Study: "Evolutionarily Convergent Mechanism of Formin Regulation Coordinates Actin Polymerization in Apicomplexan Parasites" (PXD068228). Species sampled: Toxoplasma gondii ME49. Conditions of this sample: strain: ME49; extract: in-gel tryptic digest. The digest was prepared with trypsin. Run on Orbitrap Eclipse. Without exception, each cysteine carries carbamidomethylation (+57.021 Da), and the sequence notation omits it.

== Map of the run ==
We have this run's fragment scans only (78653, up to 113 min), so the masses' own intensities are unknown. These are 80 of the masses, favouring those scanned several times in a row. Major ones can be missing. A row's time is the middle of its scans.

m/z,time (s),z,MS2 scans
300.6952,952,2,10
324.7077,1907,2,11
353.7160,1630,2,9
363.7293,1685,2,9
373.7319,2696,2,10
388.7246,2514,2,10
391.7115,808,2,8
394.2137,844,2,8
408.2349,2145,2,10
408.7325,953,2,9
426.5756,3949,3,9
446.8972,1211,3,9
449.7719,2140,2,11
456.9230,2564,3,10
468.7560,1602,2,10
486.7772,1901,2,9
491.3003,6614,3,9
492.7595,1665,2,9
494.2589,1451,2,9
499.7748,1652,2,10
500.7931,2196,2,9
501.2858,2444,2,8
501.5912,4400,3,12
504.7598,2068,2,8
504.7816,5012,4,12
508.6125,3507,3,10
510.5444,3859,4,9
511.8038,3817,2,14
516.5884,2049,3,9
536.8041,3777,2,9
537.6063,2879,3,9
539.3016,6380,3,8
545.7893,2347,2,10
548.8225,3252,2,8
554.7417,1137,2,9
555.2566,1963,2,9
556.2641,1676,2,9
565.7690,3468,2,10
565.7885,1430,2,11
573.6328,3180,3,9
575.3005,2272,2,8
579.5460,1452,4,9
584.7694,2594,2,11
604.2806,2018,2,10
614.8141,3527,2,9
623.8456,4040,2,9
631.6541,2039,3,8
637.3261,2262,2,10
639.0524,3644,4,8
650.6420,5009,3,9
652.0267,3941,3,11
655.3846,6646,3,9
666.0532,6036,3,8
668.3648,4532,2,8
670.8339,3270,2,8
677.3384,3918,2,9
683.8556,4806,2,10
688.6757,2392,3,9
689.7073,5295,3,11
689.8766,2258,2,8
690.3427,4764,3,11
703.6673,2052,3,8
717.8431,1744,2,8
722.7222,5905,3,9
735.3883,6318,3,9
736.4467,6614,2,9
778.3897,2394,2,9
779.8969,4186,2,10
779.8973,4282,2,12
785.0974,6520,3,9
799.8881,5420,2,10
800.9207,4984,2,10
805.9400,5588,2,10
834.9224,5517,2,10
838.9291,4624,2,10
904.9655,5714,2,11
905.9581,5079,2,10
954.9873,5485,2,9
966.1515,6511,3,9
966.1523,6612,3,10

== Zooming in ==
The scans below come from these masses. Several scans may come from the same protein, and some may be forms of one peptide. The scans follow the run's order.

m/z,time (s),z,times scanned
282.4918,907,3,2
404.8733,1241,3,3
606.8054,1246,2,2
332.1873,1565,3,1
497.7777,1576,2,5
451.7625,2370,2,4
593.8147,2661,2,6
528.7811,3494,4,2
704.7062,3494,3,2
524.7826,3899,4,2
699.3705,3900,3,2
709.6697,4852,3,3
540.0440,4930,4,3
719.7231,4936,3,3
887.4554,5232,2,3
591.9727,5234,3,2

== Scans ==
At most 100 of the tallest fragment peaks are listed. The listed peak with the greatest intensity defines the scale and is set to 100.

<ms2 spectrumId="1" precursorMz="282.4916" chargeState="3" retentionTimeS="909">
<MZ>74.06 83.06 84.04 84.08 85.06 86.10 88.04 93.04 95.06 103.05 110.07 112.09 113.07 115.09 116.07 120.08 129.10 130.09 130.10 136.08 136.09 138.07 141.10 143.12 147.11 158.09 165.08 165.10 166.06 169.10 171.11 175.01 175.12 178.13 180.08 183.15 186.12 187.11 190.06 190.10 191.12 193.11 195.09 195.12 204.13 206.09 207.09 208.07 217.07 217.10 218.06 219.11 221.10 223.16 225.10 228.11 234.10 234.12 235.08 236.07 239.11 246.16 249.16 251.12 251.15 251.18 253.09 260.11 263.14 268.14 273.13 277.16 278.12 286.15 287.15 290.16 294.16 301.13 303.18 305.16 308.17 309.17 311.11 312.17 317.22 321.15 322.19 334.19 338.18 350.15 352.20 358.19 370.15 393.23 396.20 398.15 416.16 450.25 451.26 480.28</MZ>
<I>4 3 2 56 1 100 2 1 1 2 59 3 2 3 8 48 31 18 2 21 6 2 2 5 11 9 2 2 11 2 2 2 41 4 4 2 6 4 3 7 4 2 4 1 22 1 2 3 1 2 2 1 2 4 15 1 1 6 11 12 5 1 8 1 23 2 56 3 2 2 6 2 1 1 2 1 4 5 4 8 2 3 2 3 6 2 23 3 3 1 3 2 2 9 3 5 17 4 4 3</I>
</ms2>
Candidates:
1. LHTTAFR (0.90)
Protein: Peptidase M16 family potein, putative (TGME49_236210, A0A125YS93)
Fragment matches: 74.06 Imm-T | 86.10 Imm-L/I | 110.07 Imm-H | 112.09 Imm-R-NH3 | 120.08 Imm-F | 158.09 y1-NH3 | 175.12 y1 | 223.16 a2 | 251.15 b2 | 305.16 y2-NH3 | 322.19 y2 | 334.19 b3-H2O | 352.20 b3 | 393.23 y3

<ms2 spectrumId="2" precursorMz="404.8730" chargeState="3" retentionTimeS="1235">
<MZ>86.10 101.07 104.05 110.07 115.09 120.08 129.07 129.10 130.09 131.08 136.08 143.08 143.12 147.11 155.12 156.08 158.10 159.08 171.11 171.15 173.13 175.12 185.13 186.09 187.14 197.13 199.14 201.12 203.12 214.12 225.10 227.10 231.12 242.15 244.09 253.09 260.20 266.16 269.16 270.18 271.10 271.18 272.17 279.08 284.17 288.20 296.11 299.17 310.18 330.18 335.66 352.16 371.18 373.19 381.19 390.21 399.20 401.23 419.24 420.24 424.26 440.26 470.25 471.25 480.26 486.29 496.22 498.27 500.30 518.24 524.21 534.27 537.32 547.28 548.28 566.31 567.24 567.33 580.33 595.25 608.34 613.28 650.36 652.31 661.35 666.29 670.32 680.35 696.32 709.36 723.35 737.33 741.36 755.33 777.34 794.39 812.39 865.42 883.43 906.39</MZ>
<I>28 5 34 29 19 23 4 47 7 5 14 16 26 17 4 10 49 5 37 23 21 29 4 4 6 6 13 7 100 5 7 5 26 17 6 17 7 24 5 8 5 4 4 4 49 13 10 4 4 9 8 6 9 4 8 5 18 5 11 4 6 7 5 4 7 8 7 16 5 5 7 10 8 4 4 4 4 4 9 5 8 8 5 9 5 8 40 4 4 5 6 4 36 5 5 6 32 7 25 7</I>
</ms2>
Candidates:
1. MVVAAAGDVDHK (0.99)
Protein: Peptidase M16 family potein, putative (TGME49_236210, A0A125YS93)
Fragment matches: 101.07 int. AG-CO | 104.05 Imm-M | 110.07 Imm-H | 115.09 int. AA-CO | 129.07 int. AG | 129.10 y1-H2O | 130.09 y1-NH3 | 143.08 int. AA | 143.12 int. VA-CO | 147.11 y1 | 171.11 int. VA | 171.15 int. VV-CO | 199.14 int. VV | 203.12 a2 | 214.12 int. AAA | 225.10 int. DH-CO | 231.12 b2 | 242.15 int. VAA | 244.09 int. AGD | 253.09 int. DH | 266.16 y2-H2O | 270.18 int. VVA | 284.17 y2 | 330.18 b3 | 335.66 y6++ | 352.16 int. VDH | 371.18 y7++ | 381.19 y3-H2O | 399.20 y3 | 401.23 b4 | 480.26 y4-H2O | 498.27 y4 | 652.31 y6-H2O | 670.32 y6 | 723.35 y7-H2O | 741.36 y7 | 812.39 y8 | 865.42 y9-H2O | 883.43 y9

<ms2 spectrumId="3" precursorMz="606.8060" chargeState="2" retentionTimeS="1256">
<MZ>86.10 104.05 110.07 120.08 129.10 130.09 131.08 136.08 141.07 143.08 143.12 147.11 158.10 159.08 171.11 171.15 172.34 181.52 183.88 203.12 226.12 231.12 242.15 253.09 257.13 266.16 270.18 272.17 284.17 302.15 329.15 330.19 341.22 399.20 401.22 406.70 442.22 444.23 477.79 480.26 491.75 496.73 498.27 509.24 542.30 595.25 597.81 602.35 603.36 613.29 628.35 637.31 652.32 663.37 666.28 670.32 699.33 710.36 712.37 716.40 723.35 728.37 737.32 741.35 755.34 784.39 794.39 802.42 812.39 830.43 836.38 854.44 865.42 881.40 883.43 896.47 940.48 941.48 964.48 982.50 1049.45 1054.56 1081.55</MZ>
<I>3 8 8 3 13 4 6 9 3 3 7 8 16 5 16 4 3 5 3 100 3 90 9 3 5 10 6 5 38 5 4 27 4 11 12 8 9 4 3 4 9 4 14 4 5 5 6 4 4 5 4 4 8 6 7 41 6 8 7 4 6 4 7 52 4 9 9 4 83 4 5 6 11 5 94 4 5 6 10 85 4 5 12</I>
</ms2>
Same neutral mass as scan 2, in a different charge state and at about the same time. Recurring here: scan 2's y1, y2, y3, y4, y6, y7, y8 and y9.
Candidates:
1. MVVAAAGDVDHK (0.99)
Protein: Peptidase M16 family potein, putative (TGME49_236210, A0A125YS93)
Fragment matches: 104.05 Imm-M | 110.07 Imm-H | 129.10 y1-H2O | 130.09 y1-NH3 | 143.08 int. AA | 143.12 int. VA-CO | 147.11 y1 | 171.11 int. VA | 203.12 a2 | 231.12 b2 | 242.15 int. VAA | 253.09 int. DH | 266.16 y2-H2O | 270.18 int. VVA | 284.17 y2 | 330.19 b3 | 341.22 int. VVAA | 399.20 y3 | 401.22 b4 | 406.70 y8++ | 442.22 y9++ | 480.26 y4-H2O | 491.75 y10++ | 498.27 y4 | 613.29 y5 | 670.32 y6 | 723.35 y7-H2O | 741.35 y7 | 794.39 y8-H2O | 812.39 y8 | 865.42 y9-H2O | 883.43 y9 | 964.48 y10-H2O | 982.50 y10

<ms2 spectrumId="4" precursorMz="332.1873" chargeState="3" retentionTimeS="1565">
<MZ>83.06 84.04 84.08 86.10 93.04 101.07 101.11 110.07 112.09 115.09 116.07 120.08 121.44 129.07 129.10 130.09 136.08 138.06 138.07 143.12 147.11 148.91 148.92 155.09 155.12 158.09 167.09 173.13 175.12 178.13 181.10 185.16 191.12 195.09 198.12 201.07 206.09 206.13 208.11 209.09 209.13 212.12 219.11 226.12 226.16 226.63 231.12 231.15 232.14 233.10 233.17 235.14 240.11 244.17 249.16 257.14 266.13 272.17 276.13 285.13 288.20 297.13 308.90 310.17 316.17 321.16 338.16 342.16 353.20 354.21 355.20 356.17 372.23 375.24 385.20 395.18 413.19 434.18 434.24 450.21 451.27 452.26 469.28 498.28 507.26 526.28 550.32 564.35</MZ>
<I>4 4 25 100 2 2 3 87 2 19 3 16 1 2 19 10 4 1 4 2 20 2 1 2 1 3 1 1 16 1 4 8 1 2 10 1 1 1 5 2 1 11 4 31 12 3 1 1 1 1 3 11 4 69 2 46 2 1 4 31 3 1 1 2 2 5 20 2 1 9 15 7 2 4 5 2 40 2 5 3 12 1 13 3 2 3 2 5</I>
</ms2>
Candidates:
1. HFAGLPQPK (0.99)
Protein: Peptidase M16 family potein, putative (TGME49_236210, A0A125YS93)
Fragment matches: 84.04 Imm-Q-NH3 | 84.08 Imm-K-NH3 | 86.10 Imm-L/I | 101.07 Imm-Q | 101.11 Imm-K | 110.07 Imm-H | 120.08 Imm-F | 129.07 int. AG | 129.10 y1-H2O | 130.09 y1-NH3 | 147.11 y1 | 191.12 int. FA-CO | 198.12 int. PQ-CO | 219.11 int. FA | 226.12 int. PQ | 226.16 y2-H2O | 226.63 y4-NH3++ | 235.14 y4++ | 244.17 y2 | 257.14 a2 | 276.13 int. FAG | 285.13 b2 | 338.16 b3-H2O | 354.21 y3-H2O | 355.20 y3-NH3 | 356.17 b3 | 372.23 y3 | 385.20 a4 | 395.18 b4-H2O | 413.19 b4 | 451.27 y4-H2O | 469.28 y4 | 498.28 a5 | 526.28 b5

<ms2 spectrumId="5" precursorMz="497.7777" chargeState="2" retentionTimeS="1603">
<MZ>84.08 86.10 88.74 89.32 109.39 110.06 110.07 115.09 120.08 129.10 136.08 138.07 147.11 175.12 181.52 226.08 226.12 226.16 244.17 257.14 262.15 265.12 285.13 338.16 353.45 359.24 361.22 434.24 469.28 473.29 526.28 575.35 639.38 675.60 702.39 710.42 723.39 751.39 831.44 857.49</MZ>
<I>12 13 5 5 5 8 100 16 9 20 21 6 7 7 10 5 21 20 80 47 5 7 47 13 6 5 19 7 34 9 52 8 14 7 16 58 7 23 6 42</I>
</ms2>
Same neutral mass as scan 4, in a different charge state. The peaks in common include that scan's b2, b5, y1, y2 and y4.
Candidates:
1. HFAGLPQPK (0.99)
Protein: Peptidase M16 family potein, putative (TGME49_236210, A0A125YS93)
Fragment matches: 84.08 Imm-K-NH3 | 86.10 Imm-L/I | 110.07 Imm-H | 120.08 Imm-F | 129.10 y1-H2O | 147.11 y1 | 226.12 int. PQ | 226.16 y2-H2O | 244.17 y2 | 257.14 a2 | 285.13 b2 | 338.16 b3-H2O | 469.28 y4 | 526.28 b5 | 639.38 y6 | 710.42 y7 | 723.39 a7 | 751.39 b7 | 857.49 y8

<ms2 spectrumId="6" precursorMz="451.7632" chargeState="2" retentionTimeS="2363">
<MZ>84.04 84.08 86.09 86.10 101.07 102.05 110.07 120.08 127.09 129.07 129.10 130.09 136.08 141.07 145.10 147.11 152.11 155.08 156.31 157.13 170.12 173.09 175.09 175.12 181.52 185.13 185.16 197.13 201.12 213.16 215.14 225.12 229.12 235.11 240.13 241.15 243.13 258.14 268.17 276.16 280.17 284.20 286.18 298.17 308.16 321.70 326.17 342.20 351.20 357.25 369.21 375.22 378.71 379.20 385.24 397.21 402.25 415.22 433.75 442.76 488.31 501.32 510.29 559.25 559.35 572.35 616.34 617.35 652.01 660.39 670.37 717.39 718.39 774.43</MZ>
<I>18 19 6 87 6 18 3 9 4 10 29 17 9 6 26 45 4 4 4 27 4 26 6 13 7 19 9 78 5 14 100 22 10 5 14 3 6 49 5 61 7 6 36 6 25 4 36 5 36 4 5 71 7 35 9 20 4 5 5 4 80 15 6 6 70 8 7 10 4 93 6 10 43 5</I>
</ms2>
Candidates:
1. ELTALVEK (0.99)
Protein: Peptidase M16 family potein, putative (TGME49_236210, A0A125YS93)
Fragment matches: 84.04 Imm-E-H2O | 84.08 Imm-K-NH3 | 86.10 Imm-L/I | 102.05 a1 | 129.10 y1-H2O | 130.09 y1-NH3 | 145.10 int. TA-CO | 147.11 y1 | 155.08 int. TA-H2O | 173.09 int. TA | 185.16 int. LV-CO | 201.12 int. VE-CO | 213.16 int. LV | 215.14 a2 | 225.12 b2-H2O | 229.12 int. VE | 243.13 b2 | 258.14 y2-H2O | 276.16 y2 | 284.20 int. ALV | 321.70 y6-H2O++ | 326.17 b3-H2O | 342.20 int. LVE | 375.22 y3 | 385.24 int. TALV | 397.21 b4-H2O | 415.22 b4 | 442.76 parent-H2O++ | 488.31 y4 | 510.29 b5-H2O | 559.35 y5 | 660.39 y6
Probable co-eluting peptide: ALTDVNLR, charge 2, m/z 451.26; its peaks: 175.12 y1 | 185.13 b2 | 286.18 b3 | 501.32 y4 | 616.34 y5 | 717.39 y6

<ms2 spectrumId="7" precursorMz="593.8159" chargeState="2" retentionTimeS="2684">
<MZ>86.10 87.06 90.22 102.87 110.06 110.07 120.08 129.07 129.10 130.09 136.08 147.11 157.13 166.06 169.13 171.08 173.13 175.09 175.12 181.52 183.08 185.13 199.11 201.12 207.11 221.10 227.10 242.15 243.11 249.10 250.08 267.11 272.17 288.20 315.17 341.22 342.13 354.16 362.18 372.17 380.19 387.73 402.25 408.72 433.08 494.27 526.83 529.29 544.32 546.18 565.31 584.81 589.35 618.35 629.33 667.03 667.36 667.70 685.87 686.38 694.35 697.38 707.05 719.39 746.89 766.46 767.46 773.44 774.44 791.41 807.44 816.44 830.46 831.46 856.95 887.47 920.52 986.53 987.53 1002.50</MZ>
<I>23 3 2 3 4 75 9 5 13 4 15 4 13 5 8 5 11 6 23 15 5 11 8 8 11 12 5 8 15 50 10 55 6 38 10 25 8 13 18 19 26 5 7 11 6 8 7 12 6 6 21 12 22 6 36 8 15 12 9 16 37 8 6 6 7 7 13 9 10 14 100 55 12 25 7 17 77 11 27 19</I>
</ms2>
Candidates:
1. EHILEYINR (0.99)
Protein: Peptidase M16 family potein, putative (TGME49_236210, A0A125YS93)
Fragment matches: 86.10 Imm-L/I | 87.06 Imm-N | 110.07 Imm-H | 136.08 Imm-Y | 175.12 y1 | 249.10 b2-H2O | 267.11 b2 | 362.18 b3-H2O | 380.19 b3 | 402.25 y3 | 529.29 y8++ | 565.31 y4 | 584.81 parent-H2O++ | 694.35 y5 | 807.44 y6 | 920.52 y7

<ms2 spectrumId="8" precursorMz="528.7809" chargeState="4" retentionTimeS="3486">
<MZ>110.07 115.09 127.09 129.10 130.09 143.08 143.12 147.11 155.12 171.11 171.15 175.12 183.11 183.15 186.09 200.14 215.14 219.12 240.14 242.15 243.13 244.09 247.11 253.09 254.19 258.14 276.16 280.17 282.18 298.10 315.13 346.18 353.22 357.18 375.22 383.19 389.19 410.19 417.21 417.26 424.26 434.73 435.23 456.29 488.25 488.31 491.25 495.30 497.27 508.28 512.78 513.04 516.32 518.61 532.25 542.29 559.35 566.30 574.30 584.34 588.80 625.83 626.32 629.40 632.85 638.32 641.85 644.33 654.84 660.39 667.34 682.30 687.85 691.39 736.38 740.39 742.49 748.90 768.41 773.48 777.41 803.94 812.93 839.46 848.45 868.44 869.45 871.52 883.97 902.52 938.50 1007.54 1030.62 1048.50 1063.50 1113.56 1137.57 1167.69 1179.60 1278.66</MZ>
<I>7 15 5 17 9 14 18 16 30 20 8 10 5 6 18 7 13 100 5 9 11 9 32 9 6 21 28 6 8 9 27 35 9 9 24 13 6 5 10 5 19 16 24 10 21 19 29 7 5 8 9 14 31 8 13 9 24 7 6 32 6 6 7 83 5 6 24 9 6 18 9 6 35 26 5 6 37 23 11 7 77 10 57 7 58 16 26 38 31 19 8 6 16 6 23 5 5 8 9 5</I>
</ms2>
Relative to scan 6, this peptide measures about 1209.58 Da heavier. Recurring here: that scan's y1, y2, y3, y4, y5 and y6.
Candidates:
1. M[+15.9949]VVAAAGDVDHKELTALVEK (0.99)
Protein: Peptidase M16 family potein, putative (TGME49_236210, A0A125YS93)
Fragment matches: 110.07 Imm-H | 115.09 int. AA-CO | 129.10 y1-H2O | 130.09 y1-NH3 | 143.08 int. AA | 143.12 int. VA-CO | 147.11 y1 | 171.11 int. VA | 183.11 b2-CH4SO | 215.14 int. LT | 219.12 a2 | 242.15 int. VAA | 243.13 int. EL | 244.09 int. AGD | 247.11 b2 | 253.09 int. DH | 258.14 y2-H2O | 276.16 y2 | 282.18 b3-CH4SO | 315.13 int. AAGD | 346.18 b3 | 353.22 b4-CH4SO | 375.22 y3 | 417.21 b4 | 424.26 b5-CH4SO | 488.25 b5 | 488.31 y4 | 495.30 b6-CH4SO | 512.78 parent-CH4SO++++ | 513.04 parent-CH4SO++++ iso1 | 518.61 y14+++ | 542.29 y15+++ | 559.35 y5 | 584.34 y10++ | 632.85 y11-H2O++ | 641.85 y11++ | 660.39 y6 | 667.34 b8-CH4SO | 691.39 y12++ | 740.39 y13-NH3++ | 748.90 y13++ | 768.41 y14-H2O++ | 773.48 y7 | 777.41 y14++ | 812.93 y15++ | 848.45 y16++ | 869.45 b17++ | 883.97 y17++ | 902.52 y8 | 1030.62 y9

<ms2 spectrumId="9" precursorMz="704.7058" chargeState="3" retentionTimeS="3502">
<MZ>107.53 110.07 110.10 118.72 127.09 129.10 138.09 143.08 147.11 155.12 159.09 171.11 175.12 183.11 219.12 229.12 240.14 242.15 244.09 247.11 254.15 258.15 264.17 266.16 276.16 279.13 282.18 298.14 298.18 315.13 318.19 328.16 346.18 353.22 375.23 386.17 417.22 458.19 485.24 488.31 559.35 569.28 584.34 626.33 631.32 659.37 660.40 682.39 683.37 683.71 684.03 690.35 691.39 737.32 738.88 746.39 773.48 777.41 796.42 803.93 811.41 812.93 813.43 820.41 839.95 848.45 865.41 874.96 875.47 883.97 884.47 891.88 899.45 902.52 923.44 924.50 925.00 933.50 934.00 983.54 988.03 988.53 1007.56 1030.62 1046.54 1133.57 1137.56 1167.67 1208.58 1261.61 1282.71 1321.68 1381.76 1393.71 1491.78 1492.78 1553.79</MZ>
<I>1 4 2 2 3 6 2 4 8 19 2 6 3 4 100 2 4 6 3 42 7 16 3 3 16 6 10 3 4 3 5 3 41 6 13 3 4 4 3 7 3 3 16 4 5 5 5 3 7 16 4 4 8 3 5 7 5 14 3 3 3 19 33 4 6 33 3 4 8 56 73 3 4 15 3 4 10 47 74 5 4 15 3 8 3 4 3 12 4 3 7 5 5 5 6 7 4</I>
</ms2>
Same neutral mass as scan 8, in a different charge state and at about the same time. Recurring here: scan 8's y8, y9, y10++, y12++, y14++, y15++, y16++ and y17++.
Candidates:
1. M[+15.9949]VVAAAGDVDHKELTALVEK (0.99)
Protein: Peptidase M16 family potein, putative (TGME49_236210, A0A125YS93)
Fragment matches: 110.07 Imm-H | 129.10 y1-H2O | 143.08 int. AA | 147.11 y1 | 171.11 int. VA | 183.11 b2-CH4SO | 219.12 a2 | 229.12 int. VE | 242.15 int. VAA | 244.09 int. AGD | 247.11 b2 | 258.15 y2-H2O | 266.16 int. HK | 276.16 y2 | 282.18 b3-CH4SO | 315.13 int. AAGD | 318.19 a3 | 346.18 b3 | 353.22 b4-CH4SO | 375.23 y3 | 417.22 b4 | 488.31 y4 | 559.35 y5 | 584.34 y10++ | 660.40 y6 | 682.39 y12-H2O++ | 691.39 y12++ | 773.48 y7 | 777.41 y14++ | 803.93 y15-H2O++ | 812.93 y15++ | 813.43 y15++ iso1 | 848.45 y16++ | 874.96 y17-H2O++ | 875.47 y17-NH3++ | 883.97 y17++ | 884.47 y17++ iso1 | 902.52 y8 | 924.50 y18-H2O++ | 925.00 y18-NH3++ | 933.50 y18++ | 934.00 y18++ iso1 | 1030.62 y9 | 1167.67 y10 | 1282.71 y11 | 1381.76 y12

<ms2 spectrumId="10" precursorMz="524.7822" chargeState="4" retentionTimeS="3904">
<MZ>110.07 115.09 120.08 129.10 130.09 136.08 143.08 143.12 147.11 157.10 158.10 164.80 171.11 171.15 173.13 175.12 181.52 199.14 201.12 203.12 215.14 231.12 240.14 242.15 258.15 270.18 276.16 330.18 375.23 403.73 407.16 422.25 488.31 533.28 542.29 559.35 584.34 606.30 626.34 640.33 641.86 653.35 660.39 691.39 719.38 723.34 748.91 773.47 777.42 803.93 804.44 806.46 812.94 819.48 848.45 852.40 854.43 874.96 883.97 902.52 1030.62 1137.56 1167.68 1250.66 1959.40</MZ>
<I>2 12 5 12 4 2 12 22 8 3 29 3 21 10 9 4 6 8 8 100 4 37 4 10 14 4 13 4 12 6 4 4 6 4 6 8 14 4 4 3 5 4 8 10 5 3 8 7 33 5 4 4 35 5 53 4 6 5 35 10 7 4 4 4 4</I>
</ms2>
Relative to scan 8, the neutral mass is about 15.99 Da lighter. Shared peaks include that scan's y11++, y12++, y13++, y14++, y15++, y15+++, y16++ and y17++. Shifted by that mass: that scan's b2 to 231.12, b3 to 330.18.
Candidates:
1. MVVAAAGDVDHKELTALVEK (0.99)
Protein: Peptidase M16 family potein, putative (TGME49_236210, A0A125YS93)
Fragment matches: 110.07 Imm-H | 115.09 int. AA-CO | 129.10 y1-H2O | 130.09 y1-NH3 | 143.08 int. AA | 143.12 int. VA-CO | 147.11 y1 | 171.11 int. VA | 171.15 int. VV-CO | 199.14 int. VV | 203.12 a2 | 231.12 b2 | 242.15 int. VAA | 258.15 y2-H2O | 276.16 y2 | 330.18 b3 | 375.23 y3 | 488.31 y4 | 542.29 y15+++ | 559.35 y5 | 584.34 y10++ | 641.86 y11++ | 660.39 y6 | 691.39 y12++ | 748.91 y13++ | 773.47 y7 | 777.42 y14++ | 803.93 y15-H2O++ | 812.94 y15++ | 848.45 y16++ | 874.96 y17-H2O++ | 883.97 y17++ | 902.52 y8 | 1030.62 y9 | 1167.68 y10

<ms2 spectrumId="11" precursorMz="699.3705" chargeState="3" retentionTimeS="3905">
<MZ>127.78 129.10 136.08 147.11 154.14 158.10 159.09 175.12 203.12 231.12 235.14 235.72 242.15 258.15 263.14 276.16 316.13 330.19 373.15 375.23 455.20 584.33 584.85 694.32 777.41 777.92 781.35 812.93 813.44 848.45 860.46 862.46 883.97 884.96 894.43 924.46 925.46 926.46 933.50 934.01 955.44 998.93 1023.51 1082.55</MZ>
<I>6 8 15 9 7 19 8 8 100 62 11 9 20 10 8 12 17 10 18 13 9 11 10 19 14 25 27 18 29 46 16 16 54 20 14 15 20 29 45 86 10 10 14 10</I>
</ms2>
Same neutral mass as scan 10, at another charge and at about the same time. The peaks in common include that scan's y1, y2, y3, y10++, y14++, y15++, y16++ and y17++.
Candidates:
1. MVVAAAGDVDHKELTALVEK (0.90)
Protein: Peptidase M16 family potein, putative (TGME49_236210, A0A125YS93)
Fragment matches: 129.10 y1-H2O | 147.11 y1 | 203.12 a2 | 231.12 b2 | 242.15 int. VAA | 258.15 y2-H2O | 276.16 y2 | 330.19 b3 | 375.23 y3 | 584.33 y10++ | 777.41 y14++ | 812.93 y15++ | 813.44 y15++ iso1 | 848.45 y16++ | 883.97 y17++ | 933.50 y18++ | 934.01 y18++ iso1

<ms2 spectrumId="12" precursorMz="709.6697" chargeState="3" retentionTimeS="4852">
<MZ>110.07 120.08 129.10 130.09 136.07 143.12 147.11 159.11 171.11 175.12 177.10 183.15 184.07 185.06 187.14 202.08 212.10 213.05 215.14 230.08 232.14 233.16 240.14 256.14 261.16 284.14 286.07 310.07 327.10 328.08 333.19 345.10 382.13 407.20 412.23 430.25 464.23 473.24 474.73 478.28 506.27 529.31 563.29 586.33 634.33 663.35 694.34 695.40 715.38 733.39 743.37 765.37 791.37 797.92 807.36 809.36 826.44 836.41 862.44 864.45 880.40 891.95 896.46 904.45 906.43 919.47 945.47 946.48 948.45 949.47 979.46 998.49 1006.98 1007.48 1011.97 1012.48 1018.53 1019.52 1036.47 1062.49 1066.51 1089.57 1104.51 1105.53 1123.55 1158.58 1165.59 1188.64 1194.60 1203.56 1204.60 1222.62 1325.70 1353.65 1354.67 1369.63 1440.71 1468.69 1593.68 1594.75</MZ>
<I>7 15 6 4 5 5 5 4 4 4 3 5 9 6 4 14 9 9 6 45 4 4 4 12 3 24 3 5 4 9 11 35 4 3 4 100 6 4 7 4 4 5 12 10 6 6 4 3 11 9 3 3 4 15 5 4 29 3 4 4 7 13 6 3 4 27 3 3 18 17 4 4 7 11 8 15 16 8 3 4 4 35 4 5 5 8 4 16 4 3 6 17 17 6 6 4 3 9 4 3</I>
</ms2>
Candidates:
1. NDDMGPTAHVAVGFEGVPWK (0.99)
Protein: Peptidase M16 family potein, putative (TGME49_236210, A0A125YS93)
Fragment matches: 110.07 Imm-H | 120.08 Imm-F | 129.10 y1-H2O | 130.09 y1-NH3 | 143.12 int. VA-CO | 147.11 y1 | 171.11 int. VA | 202.08 a2 | 213.05 b2-NH3 | 230.08 b2 | 256.14 int. PW-CO | 284.14 int. PW | 327.10 b3-H2O | 328.08 b3-NH3 | 333.19 y2 | 345.10 b3 | 407.20 int. PTAH | 412.23 y3-H2O | 430.25 y3 | 506.27 int. PTAHV | 529.31 y4 | 586.33 y5 | 663.35 y12++ | 715.38 y6 | 797.92 y15++ | 826.44 y16++ | 862.44 y7 | 891.95 y17++ | 919.47 y8 | 949.47 y18++ | 1006.98 y19++ | 1007.48 y19++ iso1 | 1018.53 y9 | 1089.57 y10 | 1188.64 y11 | 1325.70 y12

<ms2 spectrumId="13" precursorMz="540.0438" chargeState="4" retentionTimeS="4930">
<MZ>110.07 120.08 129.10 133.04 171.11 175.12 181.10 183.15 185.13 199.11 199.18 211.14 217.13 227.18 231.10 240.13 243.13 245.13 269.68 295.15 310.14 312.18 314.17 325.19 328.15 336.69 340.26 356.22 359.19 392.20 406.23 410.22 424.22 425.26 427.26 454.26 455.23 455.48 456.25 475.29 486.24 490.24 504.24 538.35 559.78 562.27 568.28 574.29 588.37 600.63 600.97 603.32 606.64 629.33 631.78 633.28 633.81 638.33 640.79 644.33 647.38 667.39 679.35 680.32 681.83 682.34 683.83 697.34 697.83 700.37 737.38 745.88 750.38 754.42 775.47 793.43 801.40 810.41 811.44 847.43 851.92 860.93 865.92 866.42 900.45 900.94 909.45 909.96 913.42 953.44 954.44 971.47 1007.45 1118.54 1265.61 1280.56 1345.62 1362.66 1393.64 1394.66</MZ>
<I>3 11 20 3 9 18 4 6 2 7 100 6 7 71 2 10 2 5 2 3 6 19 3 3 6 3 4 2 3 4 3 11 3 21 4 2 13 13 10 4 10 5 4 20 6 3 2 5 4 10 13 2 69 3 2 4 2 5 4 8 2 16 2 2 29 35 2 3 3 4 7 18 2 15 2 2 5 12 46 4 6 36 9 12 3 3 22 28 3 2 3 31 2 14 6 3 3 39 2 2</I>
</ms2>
Candidates:
1. IILPTEKPFFCGSELLHR (0.99)
Protein: Peptidase M16 family potein, putative (TGME49_236210, A0A125YS93)
Fragment matches: 110.07 Imm-H | 120.08 Imm-F | 133.04 Imm-C(cam) | 171.11 int. PT-CO | 175.12 y1 | 181.10 int. PT-H2O | 183.15 int. LP-CO | 199.11 int. PT | 199.18 a2 | 211.14 int. LP | 217.13 int. PF-CO | 227.18 b2 | 231.10 int. TE | 243.13 int. EL | 245.13 int. PF | 269.68 y4++ | 295.15 y2-NH3 | 310.14 int. PTE-H2O | 312.18 y2 | 325.19 y5-H2O++ | 328.15 int. PTE | 340.26 b3 | 356.22 int. ELL | 359.19 int. TEK | 392.20 int. PFF | 406.23 y7++ | 425.26 y3 | 455.23 y15++++ | 455.48 y15++++ iso1 | 456.25 int. PTEK | 486.24 y8++ | 538.35 y4 | 559.78 y9++ | 574.29 y14+++ | 606.64 y15+++ | 644.33 y16+++ | 681.83 y11++ | 682.34 y11++ iso1 | 700.37 int. PTEKPF | 737.38 b13-NH3++ | 745.88 b13++ | 754.42 y6 | 793.43 y7-H2O | 801.40 b14-H2O++ | 810.41 b14++ | 811.44 y7 | 851.92 y14-H2O++ | 860.93 y14++ | 900.45 y15-H2O++ | 900.94 y15-NH3++ | 909.45 y15++ | 909.96 y15++ iso1 | 954.44 y8-NH3 | 971.47 y8 | 1118.54 y9 | 1265.61 y10 | 1345.62 y11-NH3 | 1362.66 y11

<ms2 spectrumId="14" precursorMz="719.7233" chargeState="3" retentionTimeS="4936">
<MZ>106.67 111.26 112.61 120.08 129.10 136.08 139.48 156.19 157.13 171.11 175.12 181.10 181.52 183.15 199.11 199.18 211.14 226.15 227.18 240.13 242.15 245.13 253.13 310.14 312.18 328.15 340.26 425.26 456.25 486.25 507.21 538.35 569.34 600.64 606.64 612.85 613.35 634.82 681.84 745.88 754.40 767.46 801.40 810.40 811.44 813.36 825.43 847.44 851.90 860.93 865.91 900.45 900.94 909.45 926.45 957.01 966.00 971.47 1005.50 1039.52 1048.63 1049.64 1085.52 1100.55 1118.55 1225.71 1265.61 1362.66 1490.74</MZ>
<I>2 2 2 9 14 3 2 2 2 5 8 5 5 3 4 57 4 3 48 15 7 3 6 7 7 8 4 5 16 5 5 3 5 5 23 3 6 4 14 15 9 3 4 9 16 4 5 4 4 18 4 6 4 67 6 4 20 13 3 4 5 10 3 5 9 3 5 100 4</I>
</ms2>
The same neutral mass as scan 13, in a different charge state and at about the same time. The peaks in common include that scan's y8, y9, y10, y11, y11++, y14++, y15++ and y15+++.
Candidates:
1. IILPTEKPFFCGSELLHR (0.99)
Protein: Peptidase M16 family potein, putative (TGME49_236210, A0A125YS93)
Fragment matches: 120.08 Imm-F | 171.11 int. PT-CO | 175.12 y1 | 181.10 int. PT-H2O | 183.15 int. LP-CO | 199.11 int. PT | 199.18 a2 | 211.14 int. LP | 226.15 int. KP | 227.18 b2 | 245.13 int. PF | 310.14 int. PTE-H2O | 312.18 y2 | 328.15 int. PTE | 340.26 b3 | 425.26 y3 | 456.25 int. PTEK | 538.35 y4 | 606.64 y15+++ | 681.84 y11++ | 745.88 b13++ | 801.40 b14-H2O++ | 810.40 b14++ | 811.44 y7 | 860.93 y14++ | 900.45 y15-H2O++ | 900.94 y15-NH3++ | 909.45 y15++ | 966.00 y16++ | 971.47 y8 | 1118.55 y9 | 1265.61 y10 | 1362.66 y11 | 1490.74 y12

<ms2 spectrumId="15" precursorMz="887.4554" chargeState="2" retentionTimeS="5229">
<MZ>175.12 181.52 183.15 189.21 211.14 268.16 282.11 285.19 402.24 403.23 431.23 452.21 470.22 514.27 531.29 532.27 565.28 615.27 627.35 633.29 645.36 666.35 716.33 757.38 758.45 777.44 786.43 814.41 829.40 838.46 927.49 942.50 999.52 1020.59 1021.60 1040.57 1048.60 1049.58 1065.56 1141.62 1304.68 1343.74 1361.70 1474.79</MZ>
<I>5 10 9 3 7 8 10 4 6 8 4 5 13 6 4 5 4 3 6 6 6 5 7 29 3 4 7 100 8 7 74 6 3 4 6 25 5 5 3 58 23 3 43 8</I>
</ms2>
Candidates:
1. DSPLGYTILGPEENIR (0.99)
Protein: Peptidase M16 family potein, putative (TGME49_236210, A0A125YS93)
Fragment matches: 175.12 y1 | 183.15 int. PL-CO | 211.14 int. PL | 268.16 int. PLG | 282.11 b3-H2O | 402.24 y3 | 431.23 int. PLGY | 452.21 b5-H2O | 470.22 b5 | 531.29 y4 | 532.27 int. PLGYT | 615.27 b6-H2O | 633.29 b6 | 645.36 int. PLGYTI | 716.33 b7-H2O | 757.38 y6 | 786.43 y14++ | 814.41 y7 | 829.40 b8-H2O | 927.49 y8 | 942.50 b9-H2O | 999.52 b10-H2O | 1040.57 y9 | 1141.62 y10 | 1304.68 y11 | 1361.70 y12 | 1474.79 y13

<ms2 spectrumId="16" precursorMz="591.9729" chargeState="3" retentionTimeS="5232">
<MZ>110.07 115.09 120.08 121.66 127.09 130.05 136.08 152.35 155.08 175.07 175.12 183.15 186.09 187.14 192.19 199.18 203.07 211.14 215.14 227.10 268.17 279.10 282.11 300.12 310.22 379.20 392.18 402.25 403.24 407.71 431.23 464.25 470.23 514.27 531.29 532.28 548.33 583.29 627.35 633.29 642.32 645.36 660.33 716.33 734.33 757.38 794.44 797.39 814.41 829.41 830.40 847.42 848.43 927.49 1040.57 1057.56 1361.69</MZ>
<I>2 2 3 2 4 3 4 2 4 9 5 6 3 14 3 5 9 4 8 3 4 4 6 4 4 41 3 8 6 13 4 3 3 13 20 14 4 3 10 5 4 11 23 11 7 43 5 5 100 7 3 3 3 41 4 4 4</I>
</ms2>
The same neutral mass as scan 15, in a different charge state and at about the same time. The peaks in common include scan 15's y1, y3, y4, y6, y7, y8, y9 and y12.
Candidates:
1. DSPLGYTILGPEENIR (0.99)
Protein: Peptidase M16 family potein, putative (TGME49_236210, A0A125YS93)
Fragment matches: 127.09 int. GP-CO | 136.08 Imm-Y | 155.08 int. GP | 175.07 a2 | 175.12 y1 | 183.15 int. PL-CO | 187.14 int. TI-CO | 203.07 b2 | 211.14 int. PL | 215.14 int. TI | 227.10 int. PE | 268.17 int. PLG | 282.11 b3-H2O | 300.12 b3 | 379.20 y6++ | 402.25 y3 | 407.71 y7++ | 431.23 int. PLGY | 464.25 y8++ | 470.23 b5 | 514.27 y4-NH3 | 531.29 y4 | 633.29 b6 | 642.32 y5-H2O | 645.36 int. PLGYTI | 660.33 y5 | 716.33 b7-H2O | 734.33 b7 | 757.38 y6 | 814.41 y7 | 829.41 b8-H2O | 847.42 b8 | 848.43 b8 iso1 | 927.49 y8 | 1040.57 y9 | 1361.69 y12

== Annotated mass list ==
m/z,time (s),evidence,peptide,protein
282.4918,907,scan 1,LHTTAFR,"Peptidase M16 family potein, putative (A0A125YS93)"
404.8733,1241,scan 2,MVVAAAGDVDHK,"Peptidase M16 family potein, putative (A0A125YS93)"
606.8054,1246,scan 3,MVVAAAGDVDHK,"Peptidase M16 family potein, putative (A0A125YS93)"
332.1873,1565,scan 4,HFAGLPQPK,"Peptidase M16 family potein, putative (A0A125YS93)"
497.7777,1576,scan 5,HFAGLPQPK,"Peptidase M16 family potein, putative (A0A125YS93)"
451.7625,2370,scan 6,ELTALVEK,"Peptidase M16 family potein, putative (A0A125YS93)"
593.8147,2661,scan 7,EHILEYINR,"Peptidase M16 family potein, putative (A0A125YS93)"
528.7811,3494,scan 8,M[+15.9949]VVAAAGDVDHKELTALVEK,"Peptidase M16 family potein, putative (A0A125YS93)"
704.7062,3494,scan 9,M[+15.9949]VVAAAGDVDHKELTALVEK,"Peptidase M16 family potein, putative (A0A125YS93)"
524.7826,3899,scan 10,MVVAAAGDVDHKELTALVEK,"Peptidase M16 family potein, putative (A0A125YS93)"
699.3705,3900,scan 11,MVVAAAGDVDHKELTALVEK,"Peptidase M16 family potein, putative (A0A125YS93)"
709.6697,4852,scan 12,NDDMGPTAHVAVGFEGVPWK,"Peptidase M16 family potein, putative (A0A125YS93)"
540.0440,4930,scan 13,IILPTEKPFFCGSELLHR,"Peptidase M16 family potein, putative (A0A125YS93)"
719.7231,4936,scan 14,IILPTEKPFFCGSELLHR,"Peptidase M16 family potein, putative (A0A125YS93)"
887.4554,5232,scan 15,DSPLGYTILGPEENIR,"Peptidase M16 family potein, putative (A0A125YS93)"
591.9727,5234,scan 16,DSPLGYTILGPEENIR,"Peptidase M16 family potein, putative (A0A125YS93)"

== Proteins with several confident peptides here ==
- Scans 1, 2, 3, 4, 5, 6, 7, 8, 9, 10, 11, 12, 13, 14, 15 and 16: 9 peptides of Peptidase M16 family potein, putative (TGME49_236210, A0A125YS93). These scans cover residues 209-231, 236-244, 251-279 and 283-320 of its 509 residues.